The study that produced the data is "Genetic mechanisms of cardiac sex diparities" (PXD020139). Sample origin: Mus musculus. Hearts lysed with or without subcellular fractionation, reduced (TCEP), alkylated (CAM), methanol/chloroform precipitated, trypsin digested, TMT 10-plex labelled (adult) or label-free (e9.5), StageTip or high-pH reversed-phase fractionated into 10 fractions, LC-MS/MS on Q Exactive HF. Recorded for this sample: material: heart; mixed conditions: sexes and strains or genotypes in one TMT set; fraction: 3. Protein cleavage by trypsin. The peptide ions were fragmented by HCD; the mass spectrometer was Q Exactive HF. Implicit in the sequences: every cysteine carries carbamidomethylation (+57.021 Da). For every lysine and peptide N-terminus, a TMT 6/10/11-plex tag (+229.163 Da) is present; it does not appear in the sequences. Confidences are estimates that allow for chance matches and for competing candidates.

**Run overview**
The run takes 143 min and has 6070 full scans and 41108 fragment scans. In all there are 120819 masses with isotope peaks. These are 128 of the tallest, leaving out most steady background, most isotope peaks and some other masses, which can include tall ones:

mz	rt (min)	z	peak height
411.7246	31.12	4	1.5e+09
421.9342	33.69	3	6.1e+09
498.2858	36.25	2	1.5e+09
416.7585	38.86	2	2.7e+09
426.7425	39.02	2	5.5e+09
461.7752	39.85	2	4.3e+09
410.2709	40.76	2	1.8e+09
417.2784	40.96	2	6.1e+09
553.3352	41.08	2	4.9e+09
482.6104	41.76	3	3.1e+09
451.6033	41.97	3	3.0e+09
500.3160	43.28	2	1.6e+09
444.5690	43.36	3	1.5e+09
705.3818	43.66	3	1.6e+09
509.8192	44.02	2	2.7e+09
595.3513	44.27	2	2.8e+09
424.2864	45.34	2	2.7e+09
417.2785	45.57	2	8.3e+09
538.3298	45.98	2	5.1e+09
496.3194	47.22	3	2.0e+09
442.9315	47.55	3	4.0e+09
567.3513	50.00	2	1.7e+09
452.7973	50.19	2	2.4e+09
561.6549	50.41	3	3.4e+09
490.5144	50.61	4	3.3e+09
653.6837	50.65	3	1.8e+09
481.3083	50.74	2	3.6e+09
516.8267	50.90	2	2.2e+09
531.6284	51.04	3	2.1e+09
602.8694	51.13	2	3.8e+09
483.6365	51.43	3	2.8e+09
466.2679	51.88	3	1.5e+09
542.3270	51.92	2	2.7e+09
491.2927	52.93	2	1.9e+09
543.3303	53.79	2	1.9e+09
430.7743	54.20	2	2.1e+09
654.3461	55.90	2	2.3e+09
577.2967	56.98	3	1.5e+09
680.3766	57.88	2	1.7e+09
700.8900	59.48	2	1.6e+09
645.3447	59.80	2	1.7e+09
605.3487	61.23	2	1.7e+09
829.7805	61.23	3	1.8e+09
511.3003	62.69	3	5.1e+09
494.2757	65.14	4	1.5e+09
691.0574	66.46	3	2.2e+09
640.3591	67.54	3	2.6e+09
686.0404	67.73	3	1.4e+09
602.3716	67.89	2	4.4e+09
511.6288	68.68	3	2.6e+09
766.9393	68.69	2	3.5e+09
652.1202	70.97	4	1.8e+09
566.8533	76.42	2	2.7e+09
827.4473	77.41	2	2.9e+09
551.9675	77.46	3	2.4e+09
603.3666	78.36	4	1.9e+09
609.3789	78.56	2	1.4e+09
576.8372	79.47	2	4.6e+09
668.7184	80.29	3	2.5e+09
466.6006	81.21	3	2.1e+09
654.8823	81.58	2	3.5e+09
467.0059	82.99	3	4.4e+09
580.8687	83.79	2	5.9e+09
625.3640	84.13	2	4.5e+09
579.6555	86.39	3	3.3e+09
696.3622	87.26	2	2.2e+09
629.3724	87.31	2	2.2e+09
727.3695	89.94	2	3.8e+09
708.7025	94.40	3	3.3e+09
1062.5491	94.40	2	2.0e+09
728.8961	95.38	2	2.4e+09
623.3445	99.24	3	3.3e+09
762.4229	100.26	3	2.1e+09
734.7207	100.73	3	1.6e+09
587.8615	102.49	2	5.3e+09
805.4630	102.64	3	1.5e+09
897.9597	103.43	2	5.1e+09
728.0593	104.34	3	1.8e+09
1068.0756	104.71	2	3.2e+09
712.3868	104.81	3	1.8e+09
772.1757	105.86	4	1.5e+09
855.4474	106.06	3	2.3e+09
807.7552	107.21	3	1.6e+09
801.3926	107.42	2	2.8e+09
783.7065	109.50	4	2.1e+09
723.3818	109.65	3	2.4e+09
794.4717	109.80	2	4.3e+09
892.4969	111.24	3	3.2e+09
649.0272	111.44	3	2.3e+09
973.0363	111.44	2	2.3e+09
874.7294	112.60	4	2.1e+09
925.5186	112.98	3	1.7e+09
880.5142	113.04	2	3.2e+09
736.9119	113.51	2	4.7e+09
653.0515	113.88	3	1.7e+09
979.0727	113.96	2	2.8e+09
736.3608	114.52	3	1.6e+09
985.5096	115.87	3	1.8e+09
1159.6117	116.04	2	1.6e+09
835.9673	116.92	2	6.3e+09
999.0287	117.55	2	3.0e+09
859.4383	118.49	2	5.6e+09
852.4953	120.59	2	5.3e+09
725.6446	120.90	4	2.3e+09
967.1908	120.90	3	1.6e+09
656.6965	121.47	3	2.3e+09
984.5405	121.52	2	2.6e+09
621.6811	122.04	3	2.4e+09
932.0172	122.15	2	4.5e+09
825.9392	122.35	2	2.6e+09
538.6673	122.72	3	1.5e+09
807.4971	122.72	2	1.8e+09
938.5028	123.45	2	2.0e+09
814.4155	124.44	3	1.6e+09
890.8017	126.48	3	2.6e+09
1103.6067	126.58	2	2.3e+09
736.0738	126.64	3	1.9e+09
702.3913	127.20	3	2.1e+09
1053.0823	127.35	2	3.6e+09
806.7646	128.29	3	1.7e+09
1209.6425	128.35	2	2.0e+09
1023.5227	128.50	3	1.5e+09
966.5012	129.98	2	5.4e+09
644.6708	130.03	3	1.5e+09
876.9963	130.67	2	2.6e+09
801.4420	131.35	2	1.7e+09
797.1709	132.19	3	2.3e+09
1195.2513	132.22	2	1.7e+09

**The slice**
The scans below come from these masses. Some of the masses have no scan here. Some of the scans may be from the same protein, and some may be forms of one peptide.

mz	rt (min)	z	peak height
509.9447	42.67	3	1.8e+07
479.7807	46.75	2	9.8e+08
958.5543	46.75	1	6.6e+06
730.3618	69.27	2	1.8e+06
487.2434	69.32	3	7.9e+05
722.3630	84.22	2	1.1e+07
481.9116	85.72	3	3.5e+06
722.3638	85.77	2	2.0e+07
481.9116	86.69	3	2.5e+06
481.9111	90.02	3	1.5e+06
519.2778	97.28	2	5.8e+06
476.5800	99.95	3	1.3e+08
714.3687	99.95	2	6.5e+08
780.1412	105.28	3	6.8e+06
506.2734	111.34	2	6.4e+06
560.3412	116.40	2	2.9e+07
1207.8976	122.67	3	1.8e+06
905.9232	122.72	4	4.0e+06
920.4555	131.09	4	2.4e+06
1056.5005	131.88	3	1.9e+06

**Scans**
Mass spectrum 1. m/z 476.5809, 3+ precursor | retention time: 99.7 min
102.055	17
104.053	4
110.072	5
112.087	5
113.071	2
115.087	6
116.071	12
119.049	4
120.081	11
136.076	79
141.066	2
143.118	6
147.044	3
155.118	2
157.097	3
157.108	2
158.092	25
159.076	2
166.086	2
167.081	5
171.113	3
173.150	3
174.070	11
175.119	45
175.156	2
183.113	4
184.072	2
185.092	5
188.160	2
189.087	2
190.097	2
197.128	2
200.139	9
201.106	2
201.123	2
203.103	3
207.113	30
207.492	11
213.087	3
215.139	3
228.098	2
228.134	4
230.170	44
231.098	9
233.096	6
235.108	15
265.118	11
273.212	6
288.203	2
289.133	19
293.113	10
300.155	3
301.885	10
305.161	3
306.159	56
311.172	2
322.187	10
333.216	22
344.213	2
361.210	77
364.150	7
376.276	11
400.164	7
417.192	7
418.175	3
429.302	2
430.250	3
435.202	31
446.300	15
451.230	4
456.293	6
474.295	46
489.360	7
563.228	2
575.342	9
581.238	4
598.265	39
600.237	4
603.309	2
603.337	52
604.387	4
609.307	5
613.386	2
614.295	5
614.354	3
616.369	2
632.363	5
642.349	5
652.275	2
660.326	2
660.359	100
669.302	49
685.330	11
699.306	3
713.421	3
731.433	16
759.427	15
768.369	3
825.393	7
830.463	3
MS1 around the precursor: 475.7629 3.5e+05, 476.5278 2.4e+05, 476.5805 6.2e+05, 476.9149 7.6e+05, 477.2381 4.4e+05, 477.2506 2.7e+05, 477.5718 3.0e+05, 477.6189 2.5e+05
Assignments: 175.119 [y1] | 306.159 [y2] | 435.202 [y3] | 598.265 [y4] | 669.302 [y5] | 768.369 [y6] | 825.393 [y7] | 361.210 [b1] | 474.295 [b2] | 603.337 [b3] | 660.359 [b4] | 759.427 [b5] | 830.463 [b6] | 157.108 [y1-H2O] | 158.092 [y1-NH3] | 289.133 [y2-NH3] | 417.192 [y3-H2O] | 418.175 [y3-NH3] | 581.238 [y4-NH3] | 652.275 [y5-NH3] | 642.349 [b4-H2O] | 333.216 [a1] | 446.300 [a2] | 575.342 [a3] | 632.363 [a4] | 731.433 [a5] | 143.118 [int VA-CO] | 157.097 [int GV] | 171.113 [int VA] | 207.113 [int AY-CO] | 228.134 [int GVA] | 235.108 [int AY] | 265.118 [int YE-CO] | 293.113 [int YE] | 300.155 [int IEG] | 364.150 [int AYE] | 102.055 [imm E] | 104.053 [imm M] | 112.087 [imm R-NH3] | 136.076 [imm Y] | 230.170 [cleaved tag]
Potential peptides:
- MIEGVAYEMR	almost certain
Protein: Myosin-binding protein C, cardiac-type (Mybpc3, O70468)

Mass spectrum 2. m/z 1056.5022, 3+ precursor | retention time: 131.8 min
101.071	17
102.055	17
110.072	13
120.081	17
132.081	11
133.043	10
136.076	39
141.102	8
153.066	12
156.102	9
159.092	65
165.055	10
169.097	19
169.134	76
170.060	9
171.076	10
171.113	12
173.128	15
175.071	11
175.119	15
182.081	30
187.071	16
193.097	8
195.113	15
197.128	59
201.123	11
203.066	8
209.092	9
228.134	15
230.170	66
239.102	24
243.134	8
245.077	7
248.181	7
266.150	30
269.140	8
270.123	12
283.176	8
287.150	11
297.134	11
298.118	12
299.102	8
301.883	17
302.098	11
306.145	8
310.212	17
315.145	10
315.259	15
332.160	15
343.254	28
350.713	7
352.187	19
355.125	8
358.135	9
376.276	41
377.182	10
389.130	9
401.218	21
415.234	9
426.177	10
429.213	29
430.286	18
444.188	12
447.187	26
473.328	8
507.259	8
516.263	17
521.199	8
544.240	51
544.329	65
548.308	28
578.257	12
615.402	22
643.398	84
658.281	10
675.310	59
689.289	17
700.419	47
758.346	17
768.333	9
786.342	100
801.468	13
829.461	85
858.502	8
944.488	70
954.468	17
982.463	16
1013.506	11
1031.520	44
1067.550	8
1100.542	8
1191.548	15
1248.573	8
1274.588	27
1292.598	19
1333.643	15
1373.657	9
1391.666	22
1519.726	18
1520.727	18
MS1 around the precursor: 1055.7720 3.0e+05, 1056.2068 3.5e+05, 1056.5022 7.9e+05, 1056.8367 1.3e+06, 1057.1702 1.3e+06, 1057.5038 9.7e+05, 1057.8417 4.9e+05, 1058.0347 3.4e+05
Assignments: 182.081 [y1] | 239.102 [y2] | 352.187 [y3] | 548.308 [y5] | 1333.643 [y13] | 343.254 [b1] | 430.286 [b2] | 544.329 [b3] | 643.398 [b4] | 700.419 [b5] | 829.461 [b6] | 944.488 [b7] | 1031.520 [b8] | 1191.548 [b9] | 1292.598 [b10] | 1391.666 [b11] | 1519.726 [b12] | 1013.506 [b8-H2O] | 1274.588 [b10-H2O] | 1373.657 [b11-H2O] | 315.259 [a1] | 615.402 [a4] | 801.468 [a6] | 266.150 [int PPA] | 302.098 [int GED] | 310.212 [int PVL] | 332.160 [int PAY] | 358.135 [int DGGQ] | 389.130 [int GEDS] | 426.177 [int QWE-H2O] | 429.213 [int PPAY] | 444.188 [int QWE] | 447.187 [int PAYD] | 544.240 [int PPAYD] | 101.071 [imm Q] | 102.055 [imm E] | 133.043 [imm C(cam)] | 136.076 [imm Y] | 159.092 [imm W] | 230.170 [cleaved tag] | 1520.727 [b12+i]
Potential peptides:
- ISNVGEDSCTVQWEPPAYDGGQPVLGY	almost certain
Protein: Myosin-binding protein C, cardiac-type (Mybpc3, O70468)

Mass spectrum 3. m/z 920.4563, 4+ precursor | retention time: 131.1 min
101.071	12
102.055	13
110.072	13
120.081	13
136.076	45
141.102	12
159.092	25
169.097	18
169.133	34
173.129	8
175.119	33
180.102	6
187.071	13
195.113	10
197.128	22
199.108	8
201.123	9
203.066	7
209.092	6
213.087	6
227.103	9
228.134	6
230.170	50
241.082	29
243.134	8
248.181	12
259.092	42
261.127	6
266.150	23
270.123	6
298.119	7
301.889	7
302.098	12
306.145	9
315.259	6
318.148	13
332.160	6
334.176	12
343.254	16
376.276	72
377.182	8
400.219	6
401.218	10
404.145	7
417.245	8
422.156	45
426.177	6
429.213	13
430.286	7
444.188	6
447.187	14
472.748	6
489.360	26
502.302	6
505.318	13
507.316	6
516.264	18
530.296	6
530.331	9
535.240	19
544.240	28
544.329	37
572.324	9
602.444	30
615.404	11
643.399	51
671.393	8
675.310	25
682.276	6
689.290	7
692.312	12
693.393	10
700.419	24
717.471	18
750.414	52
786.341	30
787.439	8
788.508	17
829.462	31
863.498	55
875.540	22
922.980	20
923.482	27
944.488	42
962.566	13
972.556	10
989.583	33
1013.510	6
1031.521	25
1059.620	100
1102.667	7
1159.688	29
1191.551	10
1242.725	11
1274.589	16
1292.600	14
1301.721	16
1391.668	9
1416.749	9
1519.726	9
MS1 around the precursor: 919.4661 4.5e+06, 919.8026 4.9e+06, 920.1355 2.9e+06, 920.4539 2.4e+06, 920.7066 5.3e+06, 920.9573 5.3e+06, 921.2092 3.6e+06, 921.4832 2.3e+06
Relative to scan 2, this peptide measures about 511.31 Da heavier. Shared peaks include scan 2's b5, b6, b7, b8, b9, b10, b11 and b12. Moved by the same mass: that scan's y1 to 693.393 (y5 here), y2 to 750.414 (y6 here), y3 to 863.498 (y7 here), y5 to 1059.620 (y9 here).
Assignments: 175.119 [y1] | 417.245 [y3] | 530.331 [y4] | 693.393 [y5] | 750.414 [y6] | 863.498 [y7] | 962.566 [y8] | 1059.620 [y9] | 1301.721 [y12] | 1416.749 [y13] | 922.980 [y17(2+)] | 343.254 [b1] | 430.286 [b2] | 544.329 [b3] | 643.399 [b4] | 700.419 [b5] | 829.462 [b6] | 944.488 [b7] | 1031.521 [b8] | 1191.551 [b9] | 1292.600 [b10] | 1391.668 [b11] | 1519.726 [b12] | 400.219 [y3-NH3] | 1013.510 [b8-H2O] | 1274.589 [b10-H2O] | 315.259 [a1] | 615.404 [a4] | 266.150 [int PPA] | 302.098 [int GED] | 332.160 [int PAY] | 334.176 [int LGY] | 426.177 [int QWE-H2O] | 429.213 [int PPAY] | 444.188 [int QWE] | 447.187 [int PAYD] | 530.296 [int PVLGY] | 544.240 [int PPAYD] | 101.071 [imm Q] | 102.055 [imm E] | 136.076 [imm Y] | 159.092 [imm W] | 230.170 [cleaved tag] | 923.482 [y17(2+)+i]
Potential peptides:
- ISNVGEDSCTVQWEPPAYDGGQPVLGYILER	almost certain
Protein: Myosin-binding protein C, cardiac-type (Mybpc3, O70468)

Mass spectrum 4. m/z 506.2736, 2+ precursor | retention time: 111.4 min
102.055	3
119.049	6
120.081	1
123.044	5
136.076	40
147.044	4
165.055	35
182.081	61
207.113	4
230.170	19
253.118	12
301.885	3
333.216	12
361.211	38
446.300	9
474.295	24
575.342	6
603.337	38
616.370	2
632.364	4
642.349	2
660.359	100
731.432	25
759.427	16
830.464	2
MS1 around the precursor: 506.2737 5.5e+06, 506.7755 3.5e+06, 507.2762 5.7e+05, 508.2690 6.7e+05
Relative to scan 1, this peptide measures about 416.19 Da lighter. Recurring here: scan 1's b1, b2, b3, b4, b5 and b6. Shifted by that mass: that scan's y4 to 182.081 (y1 here), y5 to 253.118 (y2 here).
Assignments: 182.081 [y1] | 253.118 [y2] | 361.211 [b1] | 474.295 [b2] | 603.337 [b3] | 660.359 [b4] | 759.427 [b5] | 830.464 [b6] | 642.349 [b4-H2O] | 333.216 [a1] | 446.300 [a2] | 575.342 [a3] | 632.364 [a4] | 731.432 [a5] | 102.055 [imm E] | 136.076 [imm Y] | 230.170 [cleaved tag]
Potential peptides:
- MIEGVAY	almost certain
Protein: Myosin-binding protein C, cardiac-type (Mybpc3, O70468)

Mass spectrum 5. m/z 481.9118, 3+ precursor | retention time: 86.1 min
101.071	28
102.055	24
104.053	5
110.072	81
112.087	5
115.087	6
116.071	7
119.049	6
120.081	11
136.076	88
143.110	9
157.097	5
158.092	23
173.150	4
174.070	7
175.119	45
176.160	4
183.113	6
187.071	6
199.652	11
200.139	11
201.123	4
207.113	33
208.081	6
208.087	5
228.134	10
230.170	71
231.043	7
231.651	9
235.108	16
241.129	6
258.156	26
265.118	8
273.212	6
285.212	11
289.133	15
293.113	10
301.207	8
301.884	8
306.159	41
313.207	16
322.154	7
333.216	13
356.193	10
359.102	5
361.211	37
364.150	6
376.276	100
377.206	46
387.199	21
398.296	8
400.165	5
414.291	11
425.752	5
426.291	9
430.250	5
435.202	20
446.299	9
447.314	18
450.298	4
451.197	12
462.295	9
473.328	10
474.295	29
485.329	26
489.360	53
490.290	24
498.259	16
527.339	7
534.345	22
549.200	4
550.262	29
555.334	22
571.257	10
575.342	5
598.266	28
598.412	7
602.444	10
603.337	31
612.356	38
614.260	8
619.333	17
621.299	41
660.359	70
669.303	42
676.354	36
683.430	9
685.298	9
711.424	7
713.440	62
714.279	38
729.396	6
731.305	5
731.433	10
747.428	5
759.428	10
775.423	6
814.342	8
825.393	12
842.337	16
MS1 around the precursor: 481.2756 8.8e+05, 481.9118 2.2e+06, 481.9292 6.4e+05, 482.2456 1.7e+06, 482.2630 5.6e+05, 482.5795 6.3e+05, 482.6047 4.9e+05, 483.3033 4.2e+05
Compared with scan 1, the neutral mass is about 15.99 Da heavier. The peaks in common include scan 1's y1, y2, y3, y4, y5 and y7. Moved by the same mass: scan 1's b1 to 377.206, b2 to 490.290, b3 to 619.333, b4 to 676.354, b5 to 775.423.
Assignments: 175.119 [y1] | 306.159 [y2] | 435.202 [y3] | 598.266 [y4] | 669.303 [y5] | 825.393 [y7] | 377.206 [b1] | 490.290 [b2] | 619.333 [b3] | 676.354 [b4] | 775.423 [b5] | 158.092 [y1-NH3] | 289.133 [y2-NH3] | 426.291 [b2-CH4SO] | 555.334 [b3-CH4SO] | 612.356 [b4-CH4SO] | 711.424 [b5-CH4SO] | 462.295 [a2] | 747.428 [a5] | 228.134 [int GVA] | 364.150 [int AYE] | 102.055 [imm E] | 104.053 [imm M] | 112.087 [imm R-NH3] | 136.076 [imm Y] | 230.170 [cleaved tag]
Potential peptides:
- M[Oxidation]IEGVAYEMR	almost certain
Protein: Myosin-binding protein C, cardiac-type (Mybpc3, O70468)

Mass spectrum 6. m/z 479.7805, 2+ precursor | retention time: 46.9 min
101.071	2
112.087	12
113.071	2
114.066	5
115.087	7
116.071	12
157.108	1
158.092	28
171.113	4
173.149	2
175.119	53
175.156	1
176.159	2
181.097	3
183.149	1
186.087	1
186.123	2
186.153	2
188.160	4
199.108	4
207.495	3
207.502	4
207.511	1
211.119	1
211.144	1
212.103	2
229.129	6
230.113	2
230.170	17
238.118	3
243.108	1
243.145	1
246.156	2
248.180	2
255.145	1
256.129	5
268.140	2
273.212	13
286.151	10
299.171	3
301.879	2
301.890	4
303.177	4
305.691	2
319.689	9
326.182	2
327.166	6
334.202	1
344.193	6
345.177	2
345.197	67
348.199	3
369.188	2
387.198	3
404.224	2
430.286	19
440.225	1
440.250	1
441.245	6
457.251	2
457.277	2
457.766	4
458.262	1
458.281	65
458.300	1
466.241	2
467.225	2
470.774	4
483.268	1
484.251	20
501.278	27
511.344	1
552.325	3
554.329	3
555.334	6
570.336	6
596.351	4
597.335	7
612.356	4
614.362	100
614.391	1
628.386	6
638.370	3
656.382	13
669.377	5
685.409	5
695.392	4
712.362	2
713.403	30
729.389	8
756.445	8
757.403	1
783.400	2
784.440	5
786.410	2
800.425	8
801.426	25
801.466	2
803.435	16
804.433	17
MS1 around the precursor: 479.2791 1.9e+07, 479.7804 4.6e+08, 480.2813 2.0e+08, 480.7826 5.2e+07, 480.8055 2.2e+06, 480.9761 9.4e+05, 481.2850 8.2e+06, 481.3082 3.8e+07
Assignments: 175.119 [y1] | 246.156 [y2] | 303.177 [y3] | 404.224 [y4] | 501.278 [y5] | 614.362 [y6] | 345.197 [b1] | 458.281 [b2] | 555.334 [b3] | 656.382 [b4] | 713.403 [b5] | 784.440 [b6] | 157.108 [y1-H2O] | 158.092 [y1-NH3] | 229.129 [y2-NH3] | 286.151 [y3-NH3] | 387.198 [y4-NH3] | 483.268 [y5-H2O] | 484.251 [y5-NH3] | 596.351 [y6-H2O] | 597.335 [y6-NH3] | 299.171 [y6-NH3(2+)] | 638.370 [b4-H2O] | 695.392 [b5-H2O] | 430.286 [a2] | 628.386 [a4] | 685.409 [a5] | 756.445 [a6] | 470.774 [prec-H2O(2+)] | 171.113 [int PT-CO] | 181.097 [int PT-H2O] | 183.149 [int LP-CO] | 199.108 [int PT] | 211.144 [int LP] | 212.103 [int TGA-H2O] | 230.113 [int TGA] | 238.118 [int PTG-H2O] | 256.129 [int PTG] | 327.166 [int PTGA] | 112.087 [imm R-NH3] | 230.170 [cleaved tag]
Potential peptides:
- DLPTGAR	almost certain
Protein: Myosin-binding protein C, cardiac-type (Mybpc3, O70468) (or a close relative)

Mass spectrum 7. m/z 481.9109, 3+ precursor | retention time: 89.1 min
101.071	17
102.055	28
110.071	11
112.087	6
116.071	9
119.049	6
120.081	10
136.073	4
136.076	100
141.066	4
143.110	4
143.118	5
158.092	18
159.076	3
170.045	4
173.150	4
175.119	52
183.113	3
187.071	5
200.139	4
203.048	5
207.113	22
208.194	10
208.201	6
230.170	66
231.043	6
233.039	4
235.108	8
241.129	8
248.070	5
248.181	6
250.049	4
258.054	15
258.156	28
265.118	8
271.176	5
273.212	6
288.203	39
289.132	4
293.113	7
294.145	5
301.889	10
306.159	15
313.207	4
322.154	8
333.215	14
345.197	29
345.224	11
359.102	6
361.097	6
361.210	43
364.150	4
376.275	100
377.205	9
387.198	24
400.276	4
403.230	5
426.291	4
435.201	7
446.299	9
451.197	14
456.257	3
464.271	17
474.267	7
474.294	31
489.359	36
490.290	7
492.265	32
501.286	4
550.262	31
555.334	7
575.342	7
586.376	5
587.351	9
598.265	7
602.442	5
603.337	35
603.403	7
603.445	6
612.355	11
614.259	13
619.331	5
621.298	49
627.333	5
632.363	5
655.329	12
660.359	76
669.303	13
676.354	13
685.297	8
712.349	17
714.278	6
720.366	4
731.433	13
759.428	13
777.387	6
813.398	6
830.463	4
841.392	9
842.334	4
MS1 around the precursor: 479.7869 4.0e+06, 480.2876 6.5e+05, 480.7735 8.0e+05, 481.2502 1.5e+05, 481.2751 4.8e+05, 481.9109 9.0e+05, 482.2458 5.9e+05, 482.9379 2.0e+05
Against scan 1, this peptide measures about 15.99 Da heavier. Shared peaks include scan 1's b1, b2, b3, b4, b5, b6 and y1. Moved by the same mass: scan 1's y2 to 322.154, y3 to 451.197, y4 to 614.259, y5 to 685.297, y7 to 841.392.
Assignments: 175.119 [y1] | 322.154 [y2] | 451.197 [y3] | 614.259 [y4] | 685.297 [y5] | 841.392 [y7] | 361.210 [b1] | 474.294 [b2] | 603.337 [b3] | 660.359 [b4] | 759.428 [b5] | 830.463 [b6] | 158.092 [y1-NH3] | 258.156 [y2-CH4SO] | 387.198 [y3-CH4SO] | 550.262 [y4-CH4SO] | 621.298 [y5-CH4SO] | 720.366 [y6-CH4SO] | 777.387 [y7-CH4SO] | 333.215 [a1] | 446.299 [a2] | 575.342 [a3] | 632.363 [a4] | 731.433 [a5] | 364.150 [int AYE] | 102.055 [imm E] | 112.087 [imm R-NH3] | 136.076 [imm Y] | 230.170 [cleaved tag]
Potential peptides:
- MIEGVAYEM[Oxidation]R	almost certain
Protein: Myosin-binding protein C, cardiac-type (Mybpc3, O70468)

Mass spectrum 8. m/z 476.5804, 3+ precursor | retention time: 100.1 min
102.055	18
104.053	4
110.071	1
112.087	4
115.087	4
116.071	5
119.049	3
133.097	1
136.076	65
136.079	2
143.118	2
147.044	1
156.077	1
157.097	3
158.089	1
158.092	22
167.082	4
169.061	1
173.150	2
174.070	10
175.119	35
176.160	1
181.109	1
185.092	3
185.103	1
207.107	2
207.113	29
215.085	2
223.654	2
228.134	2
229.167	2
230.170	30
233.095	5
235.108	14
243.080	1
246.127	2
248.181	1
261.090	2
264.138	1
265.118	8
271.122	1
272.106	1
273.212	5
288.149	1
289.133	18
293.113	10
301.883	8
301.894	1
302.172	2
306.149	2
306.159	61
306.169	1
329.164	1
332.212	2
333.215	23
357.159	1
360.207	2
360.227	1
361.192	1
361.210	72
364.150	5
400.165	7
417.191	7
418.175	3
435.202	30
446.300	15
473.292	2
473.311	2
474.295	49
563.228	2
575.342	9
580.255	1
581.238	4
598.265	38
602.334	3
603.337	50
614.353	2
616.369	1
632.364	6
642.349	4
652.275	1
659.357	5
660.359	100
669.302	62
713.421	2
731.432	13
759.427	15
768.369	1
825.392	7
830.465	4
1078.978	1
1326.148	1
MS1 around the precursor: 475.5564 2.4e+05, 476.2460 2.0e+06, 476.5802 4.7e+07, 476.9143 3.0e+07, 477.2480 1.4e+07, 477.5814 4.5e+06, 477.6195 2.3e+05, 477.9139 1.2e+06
The same precursor as scan 1 and at about the same time. Recurring here: that scan's b6, y1, y2, y3, y4, y5, y6 and y7.
Assignments: 175.119 [y1] | 306.159 [y2] | 435.202 [y3] | 598.265 [y4] | 669.302 [y5] | 768.369 [y6] | 825.392 [y7] | 361.210 [b1] | 474.295 [b2] | 603.337 [b3] | 660.359 [b4] | 759.427 [b5] | 830.465 [b6] | 158.092 [y1-NH3] | 288.149 [y2-H2O] | 289.133 [y2-NH3] | 417.191 [y3-H2O] | 418.175 [y3-NH3] | 580.255 [y4-H2O] | 581.238 [y4-NH3] | 652.275 [y5-NH3] | 642.349 [b4-H2O] | 333.215 [a1] | 446.300 [a2] | 575.342 [a3] | 632.364 [a4] | 731.432 [a5] | 157.097 [int GV] | 207.113 [int AY-CO] | 228.134 [int GVA] | 233.095 [int EM-CO] | 235.108 [int AY] | 243.080 [int EM-H2O] | 261.090 [int EM] | 265.118 [int YE-CO] | 293.113 [int YE] | 364.150 [int AYE] | 102.055 [imm E] | 104.053 [imm M] | 112.087 [imm R-NH3] | 136.076 [imm Y] | 230.170 [cleaved tag]
Potential peptides:
- MIEGVAYEMR	almost certain
Protein: Myosin-binding protein C, cardiac-type (Mybpc3, O70468)

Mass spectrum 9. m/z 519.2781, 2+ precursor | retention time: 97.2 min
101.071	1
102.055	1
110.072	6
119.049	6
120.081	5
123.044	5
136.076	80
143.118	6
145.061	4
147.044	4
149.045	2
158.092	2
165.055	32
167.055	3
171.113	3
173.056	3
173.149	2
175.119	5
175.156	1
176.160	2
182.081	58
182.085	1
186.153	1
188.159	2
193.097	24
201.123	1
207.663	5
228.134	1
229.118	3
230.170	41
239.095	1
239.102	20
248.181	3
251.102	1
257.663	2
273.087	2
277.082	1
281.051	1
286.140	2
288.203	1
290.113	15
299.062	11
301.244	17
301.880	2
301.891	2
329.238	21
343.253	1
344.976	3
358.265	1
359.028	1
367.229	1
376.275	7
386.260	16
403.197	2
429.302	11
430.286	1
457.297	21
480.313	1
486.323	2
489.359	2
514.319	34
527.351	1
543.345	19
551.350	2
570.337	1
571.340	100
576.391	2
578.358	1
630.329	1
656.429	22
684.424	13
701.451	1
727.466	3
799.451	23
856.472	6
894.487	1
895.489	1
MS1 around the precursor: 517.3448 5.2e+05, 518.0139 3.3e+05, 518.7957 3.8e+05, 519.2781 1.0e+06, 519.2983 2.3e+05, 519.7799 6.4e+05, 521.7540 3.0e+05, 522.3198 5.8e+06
Assignments: 182.081 [y1] | 239.102 [y2] | 329.238 [b1] | 386.260 [b2] | 457.297 [b3] | 514.319 [b4] | 571.340 [b5] | 684.424 [b6] | 799.451 [b7] | 856.472 [b8] | 301.244 [a1] | 358.265 [a2] | 429.302 [a3] | 486.323 [a4] | 543.345 [a5] | 656.429 [a6] | 143.118 [int GL-CO] | 145.061 [int DG-CO] | 171.113 [int GL] | 173.056 [int DG] | 201.123 [int LD-CO] | 228.134 [int GGL] | 229.118 [int LD] | 286.140 [int GLD] | 136.076 [imm Y] | 230.170 [cleaved tag]
Potential peptides:
- VGAGGLDGY	almost certain
Protein: Myosin-binding protein C, cardiac-type (Mybpc3, O70468)

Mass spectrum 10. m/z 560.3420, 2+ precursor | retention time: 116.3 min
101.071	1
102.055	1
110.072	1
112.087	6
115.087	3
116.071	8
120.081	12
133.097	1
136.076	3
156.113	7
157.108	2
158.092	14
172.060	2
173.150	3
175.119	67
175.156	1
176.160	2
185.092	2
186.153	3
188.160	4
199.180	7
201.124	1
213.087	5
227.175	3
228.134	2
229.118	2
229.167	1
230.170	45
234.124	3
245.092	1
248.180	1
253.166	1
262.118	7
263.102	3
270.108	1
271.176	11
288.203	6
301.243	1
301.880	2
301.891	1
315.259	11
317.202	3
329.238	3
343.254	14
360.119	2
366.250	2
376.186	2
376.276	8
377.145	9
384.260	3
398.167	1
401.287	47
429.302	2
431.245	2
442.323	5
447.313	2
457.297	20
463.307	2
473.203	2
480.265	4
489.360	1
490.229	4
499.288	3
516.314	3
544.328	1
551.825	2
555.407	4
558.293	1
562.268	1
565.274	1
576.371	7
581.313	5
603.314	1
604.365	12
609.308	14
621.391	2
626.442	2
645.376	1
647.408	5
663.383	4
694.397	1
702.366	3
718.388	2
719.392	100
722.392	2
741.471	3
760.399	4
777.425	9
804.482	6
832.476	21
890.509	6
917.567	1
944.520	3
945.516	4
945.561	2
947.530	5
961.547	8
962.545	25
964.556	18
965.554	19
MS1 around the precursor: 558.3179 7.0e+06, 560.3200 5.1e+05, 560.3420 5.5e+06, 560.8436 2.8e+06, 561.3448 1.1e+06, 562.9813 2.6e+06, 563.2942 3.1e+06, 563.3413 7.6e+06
Assignments: 175.119 [y1] | 288.203 [y2] | 401.287 [y3] | 516.314 [y4] | 663.383 [y5] | 777.425 [y6] | 343.254 [b1] | 457.297 [b2] | 604.365 [b3] | 719.392 [b4] | 832.476 [b5] | 945.561 [b6] | 157.108 [y1-H2O] | 158.092 [y1-NH3] | 271.176 [y2-NH3] | 384.260 [y3-NH3] | 499.288 [y4-NH3] | 645.376 [y5-H2O] | 760.399 [y6-NH3] | 702.366 [b4-NH3] | 315.259 [a1] | 429.302 [a2] | 576.371 [a3] | 804.482 [a5] | 917.567 [a6] | 551.825 [prec-NH3(2+)] | 199.180 [int LL-CO] | 201.124 [int DL-CO] | 227.175 [int LL] | 229.118 [int DL] | 234.124 [int NF-CO] | 262.118 [int NF] | 263.102 [int FD] | 376.186 [int FDL] | 377.145 [int NFD] | 490.229 [int NFDL] | 112.087 [imm R-NH3] | 120.081 [imm F] | 230.170 [cleaved tag]
Potential peptides:
- LNFDLLR	almost certain
Protein: Myosin-binding protein C, cardiac-type (Mybpc3, O70468)

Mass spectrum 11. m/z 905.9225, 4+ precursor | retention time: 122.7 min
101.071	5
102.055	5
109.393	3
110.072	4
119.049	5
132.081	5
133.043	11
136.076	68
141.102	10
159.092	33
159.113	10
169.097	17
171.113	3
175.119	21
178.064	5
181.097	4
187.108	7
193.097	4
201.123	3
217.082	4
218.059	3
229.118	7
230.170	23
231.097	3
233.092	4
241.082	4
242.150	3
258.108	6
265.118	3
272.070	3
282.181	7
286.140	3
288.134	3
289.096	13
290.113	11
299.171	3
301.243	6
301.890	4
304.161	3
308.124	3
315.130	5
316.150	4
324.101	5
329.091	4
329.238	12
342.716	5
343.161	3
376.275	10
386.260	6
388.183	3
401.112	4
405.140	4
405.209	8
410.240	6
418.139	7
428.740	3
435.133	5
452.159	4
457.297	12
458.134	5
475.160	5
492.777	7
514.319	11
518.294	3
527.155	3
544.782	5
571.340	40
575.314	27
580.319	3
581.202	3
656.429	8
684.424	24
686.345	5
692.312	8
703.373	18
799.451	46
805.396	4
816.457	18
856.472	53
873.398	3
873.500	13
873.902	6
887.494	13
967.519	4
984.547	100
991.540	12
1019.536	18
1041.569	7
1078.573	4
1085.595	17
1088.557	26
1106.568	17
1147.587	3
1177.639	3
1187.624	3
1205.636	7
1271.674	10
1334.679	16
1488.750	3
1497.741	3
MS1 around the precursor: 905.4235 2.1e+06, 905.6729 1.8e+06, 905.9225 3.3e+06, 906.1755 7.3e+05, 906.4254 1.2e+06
Assignments: 175.119 [y1] | 304.161 [y2] | 405.209 [y3] | 518.294 [y4] | 575.314 [y5] | 703.373 [y6] | 816.457 [y7] | 887.494 [y8] | 984.547 [y9] | 492.777 [y9(2+)] | 1085.595 [y10] | 1271.674 [y11] | 329.238 [b1] | 386.260 [b2] | 457.297 [b3] | 514.319 [b4] | 571.340 [b5] | 684.424 [b6] | 799.451 [b7] | 856.472 [b8] | 1019.536 [b9] | 1106.568 [b10] | 1205.636 [b11] | 1334.679 [b12] | 1497.741 [b13] | 388.183 [y3-NH3] | 686.345 [y6-NH3] | 967.519 [y9-NH3] | 1088.557 [b10-H2O] | 1187.624 [b11-H2O] | 301.243 [a1] | 656.429 [a6] | 991.540 [a9] | 1078.573 [a10] | 1177.639 [a11] | 141.102 [int PA-CO] | 159.113 [int SV-CO] | 169.097 [int PA] | 171.113 [int GL] | 187.108 [int SV] | 201.123 [int LD-CO] | 217.082 [int SE] | 218.059 [int GC] | 229.118 [int LD] | 231.097 [int TE] | 242.150 [int LQ] | 258.108 [int QE] | 282.181 [int PAL] | 286.140 [int GLD] | 288.134 [int WT] | 289.096 [int CQ] | 290.113 [int GYS-H2O] | 299.171 [int LQG] | 308.124 [int GYS] | 315.130 [int QEG] | 316.150 [int SVE] | 324.101 [int YC] | 343.161 [int GGLD] | 410.240 [int PALQ] | 418.139 [int CQE] | 452.159 [int YCQ] | 475.160 [int CQEG] | 581.202 [int EYCQ] | 101.071 [imm Q] | 102.055 [imm E] | 133.043 [imm C(cam)] | 136.076 [imm Y] | 159.092 [imm W] | 230.170 [cleaved tag]
Potential peptides:
- VGAGGLDGYSVEYCQEGCSEWTPALQGLTER isolated at M+2	more likely than not
- VGAGGLDGYSVEYCQ[Deamidated]EGCSEWTPALQGLTER isolated at M+1	less likely
Protein: Myosin-binding protein C, cardiac-type (Mybpc3, O70468)

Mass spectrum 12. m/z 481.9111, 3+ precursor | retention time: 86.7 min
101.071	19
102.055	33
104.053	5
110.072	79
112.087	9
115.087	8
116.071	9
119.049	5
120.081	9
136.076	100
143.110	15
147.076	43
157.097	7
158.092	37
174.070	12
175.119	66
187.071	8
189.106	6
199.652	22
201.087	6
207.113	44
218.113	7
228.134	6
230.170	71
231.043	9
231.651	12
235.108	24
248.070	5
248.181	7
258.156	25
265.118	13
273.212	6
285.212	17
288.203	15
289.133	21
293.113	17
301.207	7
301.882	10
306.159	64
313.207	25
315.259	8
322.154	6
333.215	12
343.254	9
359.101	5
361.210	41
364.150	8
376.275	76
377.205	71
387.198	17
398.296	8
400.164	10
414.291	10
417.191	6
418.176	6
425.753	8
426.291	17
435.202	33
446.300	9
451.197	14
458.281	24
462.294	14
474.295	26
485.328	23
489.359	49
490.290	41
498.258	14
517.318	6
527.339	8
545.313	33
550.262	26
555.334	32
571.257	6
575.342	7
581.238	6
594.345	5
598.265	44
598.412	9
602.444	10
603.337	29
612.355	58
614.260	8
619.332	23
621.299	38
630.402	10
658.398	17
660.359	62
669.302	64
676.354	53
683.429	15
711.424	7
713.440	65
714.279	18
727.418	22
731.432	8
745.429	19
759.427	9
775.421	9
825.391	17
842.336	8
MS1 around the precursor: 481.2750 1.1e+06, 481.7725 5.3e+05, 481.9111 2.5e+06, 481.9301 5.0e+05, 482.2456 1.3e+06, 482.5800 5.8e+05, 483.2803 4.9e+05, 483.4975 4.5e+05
Same precursor as scan 5. Shared peaks include scan 5's b4, b5, y1, y2, y3, y4, y5 and y7.
Assignments: 175.119 [y1] | 306.159 [y2] | 435.202 [y3] | 598.265 [y4] | 669.302 [y5] | 825.391 [y7] | 377.205 [b1] | 490.290 [b2] | 619.332 [b3] | 676.354 [b4] | 775.421 [b5] | 158.092 [y1-NH3] | 289.133 [y2-NH3] | 417.191 [y3-H2O] | 418.176 [y3-NH3] | 581.238 [y4-NH3] | 426.291 [b2-CH4SO] | 555.334 [b3-CH4SO] | 612.355 [b4-CH4SO] | 711.424 [b5-CH4SO] | 462.294 [a2] | 228.134 [int GVA] | 364.150 [int AYE] | 102.055 [imm E] | 104.053 [imm M] | 112.087 [imm R-NH3] | 136.076 [imm Y] | 230.170 [cleaved tag]
Potential peptides:
- M[Oxidation]IEGVAYEMR	almost certain
Protein: Myosin-binding protein C, cardiac-type (Mybpc3, O70468)

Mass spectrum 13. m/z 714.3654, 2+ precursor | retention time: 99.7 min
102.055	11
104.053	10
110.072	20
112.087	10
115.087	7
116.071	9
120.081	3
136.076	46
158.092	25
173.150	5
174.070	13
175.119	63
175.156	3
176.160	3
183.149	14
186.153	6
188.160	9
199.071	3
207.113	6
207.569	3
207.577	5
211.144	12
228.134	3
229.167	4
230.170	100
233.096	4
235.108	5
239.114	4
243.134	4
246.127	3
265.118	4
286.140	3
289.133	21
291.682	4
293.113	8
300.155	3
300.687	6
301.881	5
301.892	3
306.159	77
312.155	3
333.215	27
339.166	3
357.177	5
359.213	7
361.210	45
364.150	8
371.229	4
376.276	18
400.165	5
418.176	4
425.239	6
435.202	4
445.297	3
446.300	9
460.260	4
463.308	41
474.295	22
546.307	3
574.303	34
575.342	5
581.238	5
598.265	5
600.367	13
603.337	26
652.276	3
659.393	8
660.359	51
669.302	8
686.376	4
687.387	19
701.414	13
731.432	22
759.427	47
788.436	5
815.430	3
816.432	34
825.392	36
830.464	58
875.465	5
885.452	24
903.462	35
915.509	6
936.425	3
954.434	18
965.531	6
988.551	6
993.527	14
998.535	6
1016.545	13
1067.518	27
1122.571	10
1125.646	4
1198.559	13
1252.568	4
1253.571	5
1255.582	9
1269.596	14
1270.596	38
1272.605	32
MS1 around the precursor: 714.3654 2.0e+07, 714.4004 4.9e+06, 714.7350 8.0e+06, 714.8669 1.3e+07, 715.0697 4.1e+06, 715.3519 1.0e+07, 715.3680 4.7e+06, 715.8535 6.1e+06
Same neutral mass as scan 8, in a different charge state and at about the same time. Shared peaks include that scan's b5, b6, y1, y2, y3, y4, y5 and y7.
Assignments: 175.119 [y1] | 306.159 [y2] | 435.202 [y3] | 598.265 [y4] | 669.302 [y5] | 825.392 [y7] | 954.434 [y8] | 1067.518 [y9] | 361.210 [b1] | 474.295 [b2] | 603.337 [b3] | 660.359 [b4] | 759.427 [b5] | 830.464 [b6] | 993.527 [b7] | 1122.571 [b8] | 158.092 [y1-NH3] | 289.133 [y2-NH3] | 418.176 [y3-NH3] | 581.238 [y4-NH3] | 652.276 [y5-NH3] | 936.425 [y8-H2O] | 333.215 [a1] | 446.300 [a2] | 575.342 [a3] | 731.432 [a5] | 965.531 [a7] | 207.113 [int AY-CO] | 228.134 [int GVA] | 235.108 [int AY] | 243.134 [int IE] | 265.118 [int YE-CO] | 286.140 [int EGV] | 293.113 [int YE] | 300.155 [int IEG] | 357.177 [int EGVA] | 364.150 [int AYE] | 102.055 [imm E] | 104.053 [imm M] | 112.087 [imm R-NH3] | 136.076 [imm Y] | 230.170 [cleaved tag]
Potential peptides:
- MIEGVAYEMR	almost certain
Protein: Myosin-binding protein C, cardiac-type (Mybpc3, O70468)
Further peaks fit a co-eluting peptide: ETNLESLPLVDTHSK/3 at m/z 714.40, with 376.276 [y1] | 460.260 [b2] | 463.308 [y2] | 574.303 [b3] | 600.367 [y3] | 687.387 [b4] | 701.414 [y4] | 816.432 [b5] | 903.462 [b6] | 915.509 [y6] | 1016.545 [b7] | 1125.646 [y8]

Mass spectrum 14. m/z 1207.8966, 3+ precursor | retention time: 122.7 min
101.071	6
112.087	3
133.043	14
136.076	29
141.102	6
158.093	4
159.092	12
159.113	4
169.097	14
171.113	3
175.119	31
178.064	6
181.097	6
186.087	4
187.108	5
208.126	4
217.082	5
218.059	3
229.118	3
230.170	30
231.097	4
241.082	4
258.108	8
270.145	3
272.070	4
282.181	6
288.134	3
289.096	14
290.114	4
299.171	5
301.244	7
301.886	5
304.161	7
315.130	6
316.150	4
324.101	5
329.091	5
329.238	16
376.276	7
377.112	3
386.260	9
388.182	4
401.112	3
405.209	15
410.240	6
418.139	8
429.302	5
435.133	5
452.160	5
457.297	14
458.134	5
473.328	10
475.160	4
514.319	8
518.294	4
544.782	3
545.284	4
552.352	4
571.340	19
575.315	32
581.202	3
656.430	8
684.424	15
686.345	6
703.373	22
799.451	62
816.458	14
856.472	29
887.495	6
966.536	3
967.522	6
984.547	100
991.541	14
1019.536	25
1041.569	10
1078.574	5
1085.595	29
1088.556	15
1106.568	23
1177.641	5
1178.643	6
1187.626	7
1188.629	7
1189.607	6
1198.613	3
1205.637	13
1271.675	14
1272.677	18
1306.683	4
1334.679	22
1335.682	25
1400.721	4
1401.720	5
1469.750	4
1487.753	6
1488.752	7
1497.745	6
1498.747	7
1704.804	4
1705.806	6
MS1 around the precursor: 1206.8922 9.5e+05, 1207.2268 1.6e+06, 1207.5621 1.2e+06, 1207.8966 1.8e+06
Assignments: 175.119 [y1] | 304.161 [y2] | 405.209 [y3] | 518.294 [y4] | 575.315 [y5] | 703.373 [y6] | 816.458 [y7] | 887.495 [y8] | 984.547 [y9] | 1085.595 [y10] | 1271.675 [y11] | 1400.721 [y12] | 1487.753 [y13] | 1704.804 [y15] | 329.238 [b1] | 386.260 [b2] | 457.297 [b3] | 514.319 [b4] | 571.340 [b5] | 684.424 [b6] | 799.451 [b7] | 856.472 [b8] | 1019.536 [b9] | 1106.568 [b10] | 1205.637 [b11] | 1334.679 [b12] | 1497.745 [b13] | 158.093 [y1-NH3] | 388.182 [y3-NH3] | 686.345 [y6-NH3] | 966.536 [y9-H2O] | 967.522 [y9-NH3] | 1469.750 [y13-H2O] | 1088.556 [b10-H2O] | 1187.626 [b11-H2O] | 301.244 [a1] | 429.302 [a3] | 656.430 [a6] | 991.541 [a9] | 1078.574 [a10] | 1177.641 [a11] | 1306.683 [a12] | 141.102 [int PA-CO] | 159.113 [int SV-CO] | 169.097 [int PA] | 171.113 [int GL] | 186.087 [int QG] | 187.108 [int SV] | 217.082 [int SE] | 218.059 [int GC] | 229.118 [int LD] | 231.097 [int TE] | 258.108 [int QE] | 270.145 [int TPA] | 282.181 [int PAL] | 288.134 [int WT] | 289.096 [int CQ] | 299.171 [int LQG] | 315.130 [int QEG] | 316.150 [int SVE] | 324.101 [int YC] | 377.112 [int CSE] | 410.240 [int PALQ] | 418.139 [int CQE] | 452.160 [int YCQ] | 475.160 [int CQEG] | 581.202 [int EYCQ] | 101.071 [imm Q] | 112.087 [imm R-NH3] | 133.043 [imm C(cam)] | 136.076 [imm Y] | 159.092 [imm W] | 230.170 [cleaved tag] | 1178.643 [a11+i] | 1188.629 [b11-H2O+i] | 1272.677 [y11+i] | 1335.682 [b12+i] | 1401.720 [y12+i] | 1488.752 [y13+i] | 1498.747 [b13+i] | 1705.806 [y15+i]
Potential peptides:
- VGAGGLDGYSVEYCQEGCSEWTPALQGLTER isolated at M+3	highly likely
Protein: Myosin-binding protein C, cardiac-type (Mybpc3, O70468)

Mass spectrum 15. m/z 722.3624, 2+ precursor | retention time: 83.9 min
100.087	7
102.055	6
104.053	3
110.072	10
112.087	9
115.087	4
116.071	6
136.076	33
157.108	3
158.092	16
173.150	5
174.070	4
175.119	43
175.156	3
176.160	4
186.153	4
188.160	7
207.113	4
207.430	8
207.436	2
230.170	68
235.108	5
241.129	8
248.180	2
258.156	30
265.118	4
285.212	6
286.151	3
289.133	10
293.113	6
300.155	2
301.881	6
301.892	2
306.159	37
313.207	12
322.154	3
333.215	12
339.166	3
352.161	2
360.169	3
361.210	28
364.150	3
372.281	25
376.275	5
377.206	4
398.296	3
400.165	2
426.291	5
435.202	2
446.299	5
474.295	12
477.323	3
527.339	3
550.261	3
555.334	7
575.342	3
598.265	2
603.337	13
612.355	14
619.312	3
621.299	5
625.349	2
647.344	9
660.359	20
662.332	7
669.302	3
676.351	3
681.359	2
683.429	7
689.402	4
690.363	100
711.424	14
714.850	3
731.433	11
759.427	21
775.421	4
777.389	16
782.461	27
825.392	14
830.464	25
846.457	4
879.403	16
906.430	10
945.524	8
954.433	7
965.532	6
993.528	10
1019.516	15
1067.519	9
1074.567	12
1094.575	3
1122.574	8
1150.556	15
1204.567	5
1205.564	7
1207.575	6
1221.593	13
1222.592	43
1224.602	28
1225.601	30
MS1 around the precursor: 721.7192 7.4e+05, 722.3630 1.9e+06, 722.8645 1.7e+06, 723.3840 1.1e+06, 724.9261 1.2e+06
Same neutral mass as scan 12, in a different charge state, but 3 min earlier. The peaks in common include that scan's b4, b5, y1, y2, y3, y4, y5 and y7.
Assignments: 175.119 [y1] | 306.159 [y2] | 435.202 [y3] | 598.265 [y4] | 669.302 [y5] | 825.392 [y7] | 954.433 [y8] | 1067.519 [y9] | 377.206 [b1] | 676.351 [b4] | 775.421 [b5] | 846.457 [b6] | 157.108 [y1-H2O] | 158.092 [y1-NH3] | 289.133 [y2-NH3] | 426.291 [b2-CH4SO] | 555.334 [b3-CH4SO] | 612.355 [b4-CH4SO] | 711.424 [b5-CH4SO] | 782.461 [b6-CH4SO] | 945.524 [b7-CH4SO] | 1074.567 [b8-CH4SO] | 690.363 [prec-CH4SO(2+)] | 102.055 [imm E] | 104.053 [imm M] | 112.087 [imm R-NH3] | 136.076 [imm Y] | 230.170 [cleaved tag]
Potential peptides:
- M[Oxidation]IEGVAYEMR	almost certain
Protein: Myosin-binding protein C, cardiac-type (Mybpc3, O70468)

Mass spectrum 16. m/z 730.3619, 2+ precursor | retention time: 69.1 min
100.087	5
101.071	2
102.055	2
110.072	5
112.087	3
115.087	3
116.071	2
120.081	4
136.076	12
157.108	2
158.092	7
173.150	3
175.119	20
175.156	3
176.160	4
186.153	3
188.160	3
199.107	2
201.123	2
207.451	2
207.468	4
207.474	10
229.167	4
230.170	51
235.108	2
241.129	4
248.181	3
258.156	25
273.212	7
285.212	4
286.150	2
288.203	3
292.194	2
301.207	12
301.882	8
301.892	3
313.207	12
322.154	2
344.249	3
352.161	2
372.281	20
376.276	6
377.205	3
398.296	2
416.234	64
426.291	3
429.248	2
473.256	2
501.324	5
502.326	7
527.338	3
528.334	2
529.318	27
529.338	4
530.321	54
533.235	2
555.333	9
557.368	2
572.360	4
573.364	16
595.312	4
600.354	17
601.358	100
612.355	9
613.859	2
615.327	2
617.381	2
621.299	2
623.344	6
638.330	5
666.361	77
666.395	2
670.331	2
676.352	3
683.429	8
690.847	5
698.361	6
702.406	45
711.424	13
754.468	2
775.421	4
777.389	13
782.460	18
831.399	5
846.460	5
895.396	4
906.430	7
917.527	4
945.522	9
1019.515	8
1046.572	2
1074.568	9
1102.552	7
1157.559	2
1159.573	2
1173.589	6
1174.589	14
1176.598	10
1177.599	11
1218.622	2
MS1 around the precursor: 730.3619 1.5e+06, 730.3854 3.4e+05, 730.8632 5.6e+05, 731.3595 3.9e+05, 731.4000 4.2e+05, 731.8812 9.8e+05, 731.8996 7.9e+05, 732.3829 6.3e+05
Relative to scan 5, the neutral mass is about 16.00 Da heavier. Shared peaks include scan 5's b1, b4, b5 and y1. Moved by the same mass: that scan's y2 to 322.154.
Assignments: 175.119 [y1] | 322.154 [y2] | 377.205 [b1] | 676.352 [b4] | 775.421 [b5] | 846.460 [b6] | 157.108 [y1-H2O] | 158.092 [y1-NH3] | 258.156 [y2-CH4SO] | 621.299 [y5-CH4SO] | 777.389 [y7-CH4SO] | 906.430 [y8-CH4SO] | 1019.515 [y9-CH4SO] | 426.291 [b2-CH4SO] | 555.333 [b3-CH4SO] | 612.355 [b4-CH4SO] | 711.424 [b5-CH4SO] | 782.460 [b6-CH4SO] | 945.522 [b7-CH4SO] | 1074.568 [b8-CH4SO] | 698.361 [prec-CH4SO(2+)] | 102.055 [imm E] | 112.087 [imm R-NH3] | 136.076 [imm Y] | 230.170 [cleaved tag]
Potential peptides:
- M[Oxidation]IEGVAYEM[Oxidation]R	highly likely
Protein: Myosin-binding protein C, cardiac-type (Mybpc3, O70468)

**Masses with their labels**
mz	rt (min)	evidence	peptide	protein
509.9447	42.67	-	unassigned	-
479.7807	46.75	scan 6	DLPTGAR	Mybpc3 (or a close relative)
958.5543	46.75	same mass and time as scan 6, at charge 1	DLPTGAR	Mybpc3 (or a close relative)
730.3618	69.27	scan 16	M[Oxidation]IEGVAYEM[Oxidation]R	Mybpc3
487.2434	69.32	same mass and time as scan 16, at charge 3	M[Oxidation]IEGVAYEM[Oxidation]R	Mybpc3
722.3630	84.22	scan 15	M[Oxidation]IEGVAYEMR	Mybpc3
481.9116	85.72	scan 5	M[Oxidation]IEGVAYEMR	Mybpc3
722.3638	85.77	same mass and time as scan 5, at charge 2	M[Oxidation]IEGVAYEMR	Mybpc3
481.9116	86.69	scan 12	M[Oxidation]IEGVAYEMR	Mybpc3
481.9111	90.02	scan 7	MIEGVAYEM[Oxidation]R	Mybpc3
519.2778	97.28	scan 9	VGAGGLDGY	Mybpc3
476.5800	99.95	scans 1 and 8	MIEGVAYEMR	Mybpc3
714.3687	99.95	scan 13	MIEGVAYEMR	Mybpc3
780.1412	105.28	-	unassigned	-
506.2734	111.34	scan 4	MIEGVAY	Mybpc3
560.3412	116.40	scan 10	LNFDLLR	Mybpc3
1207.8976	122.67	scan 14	VGAGGLDGYSVEYCQEGCSEWTPALQGLTER isolated at M+3	Mybpc3
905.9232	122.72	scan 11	VGAGGLDGYSVEYCQEGCSEWTPALQGLTER isolated at M+2 (uncertain)	Mybpc3
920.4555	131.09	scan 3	ISNVGEDSCTVQWEPPAYDGGQPVLGYILER	Mybpc3
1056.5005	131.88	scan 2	ISNVGEDSCTVQWEPPAYDGGQPVLGY	Mybpc3

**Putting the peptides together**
- Scans 1, 2, 3, 4, 5, 6, 7, 8, 9, 10, 11, 12, 13, 14, 15 and 16: 8 peptides of Myosin-binding protein C, cardiac-type (Mybpc3, O70468). These scans cover residues 776-806, 817-823, 832-841, 892-922 and 929-935 of its 1270 residues. 1 of the peptides could also come from a close relative.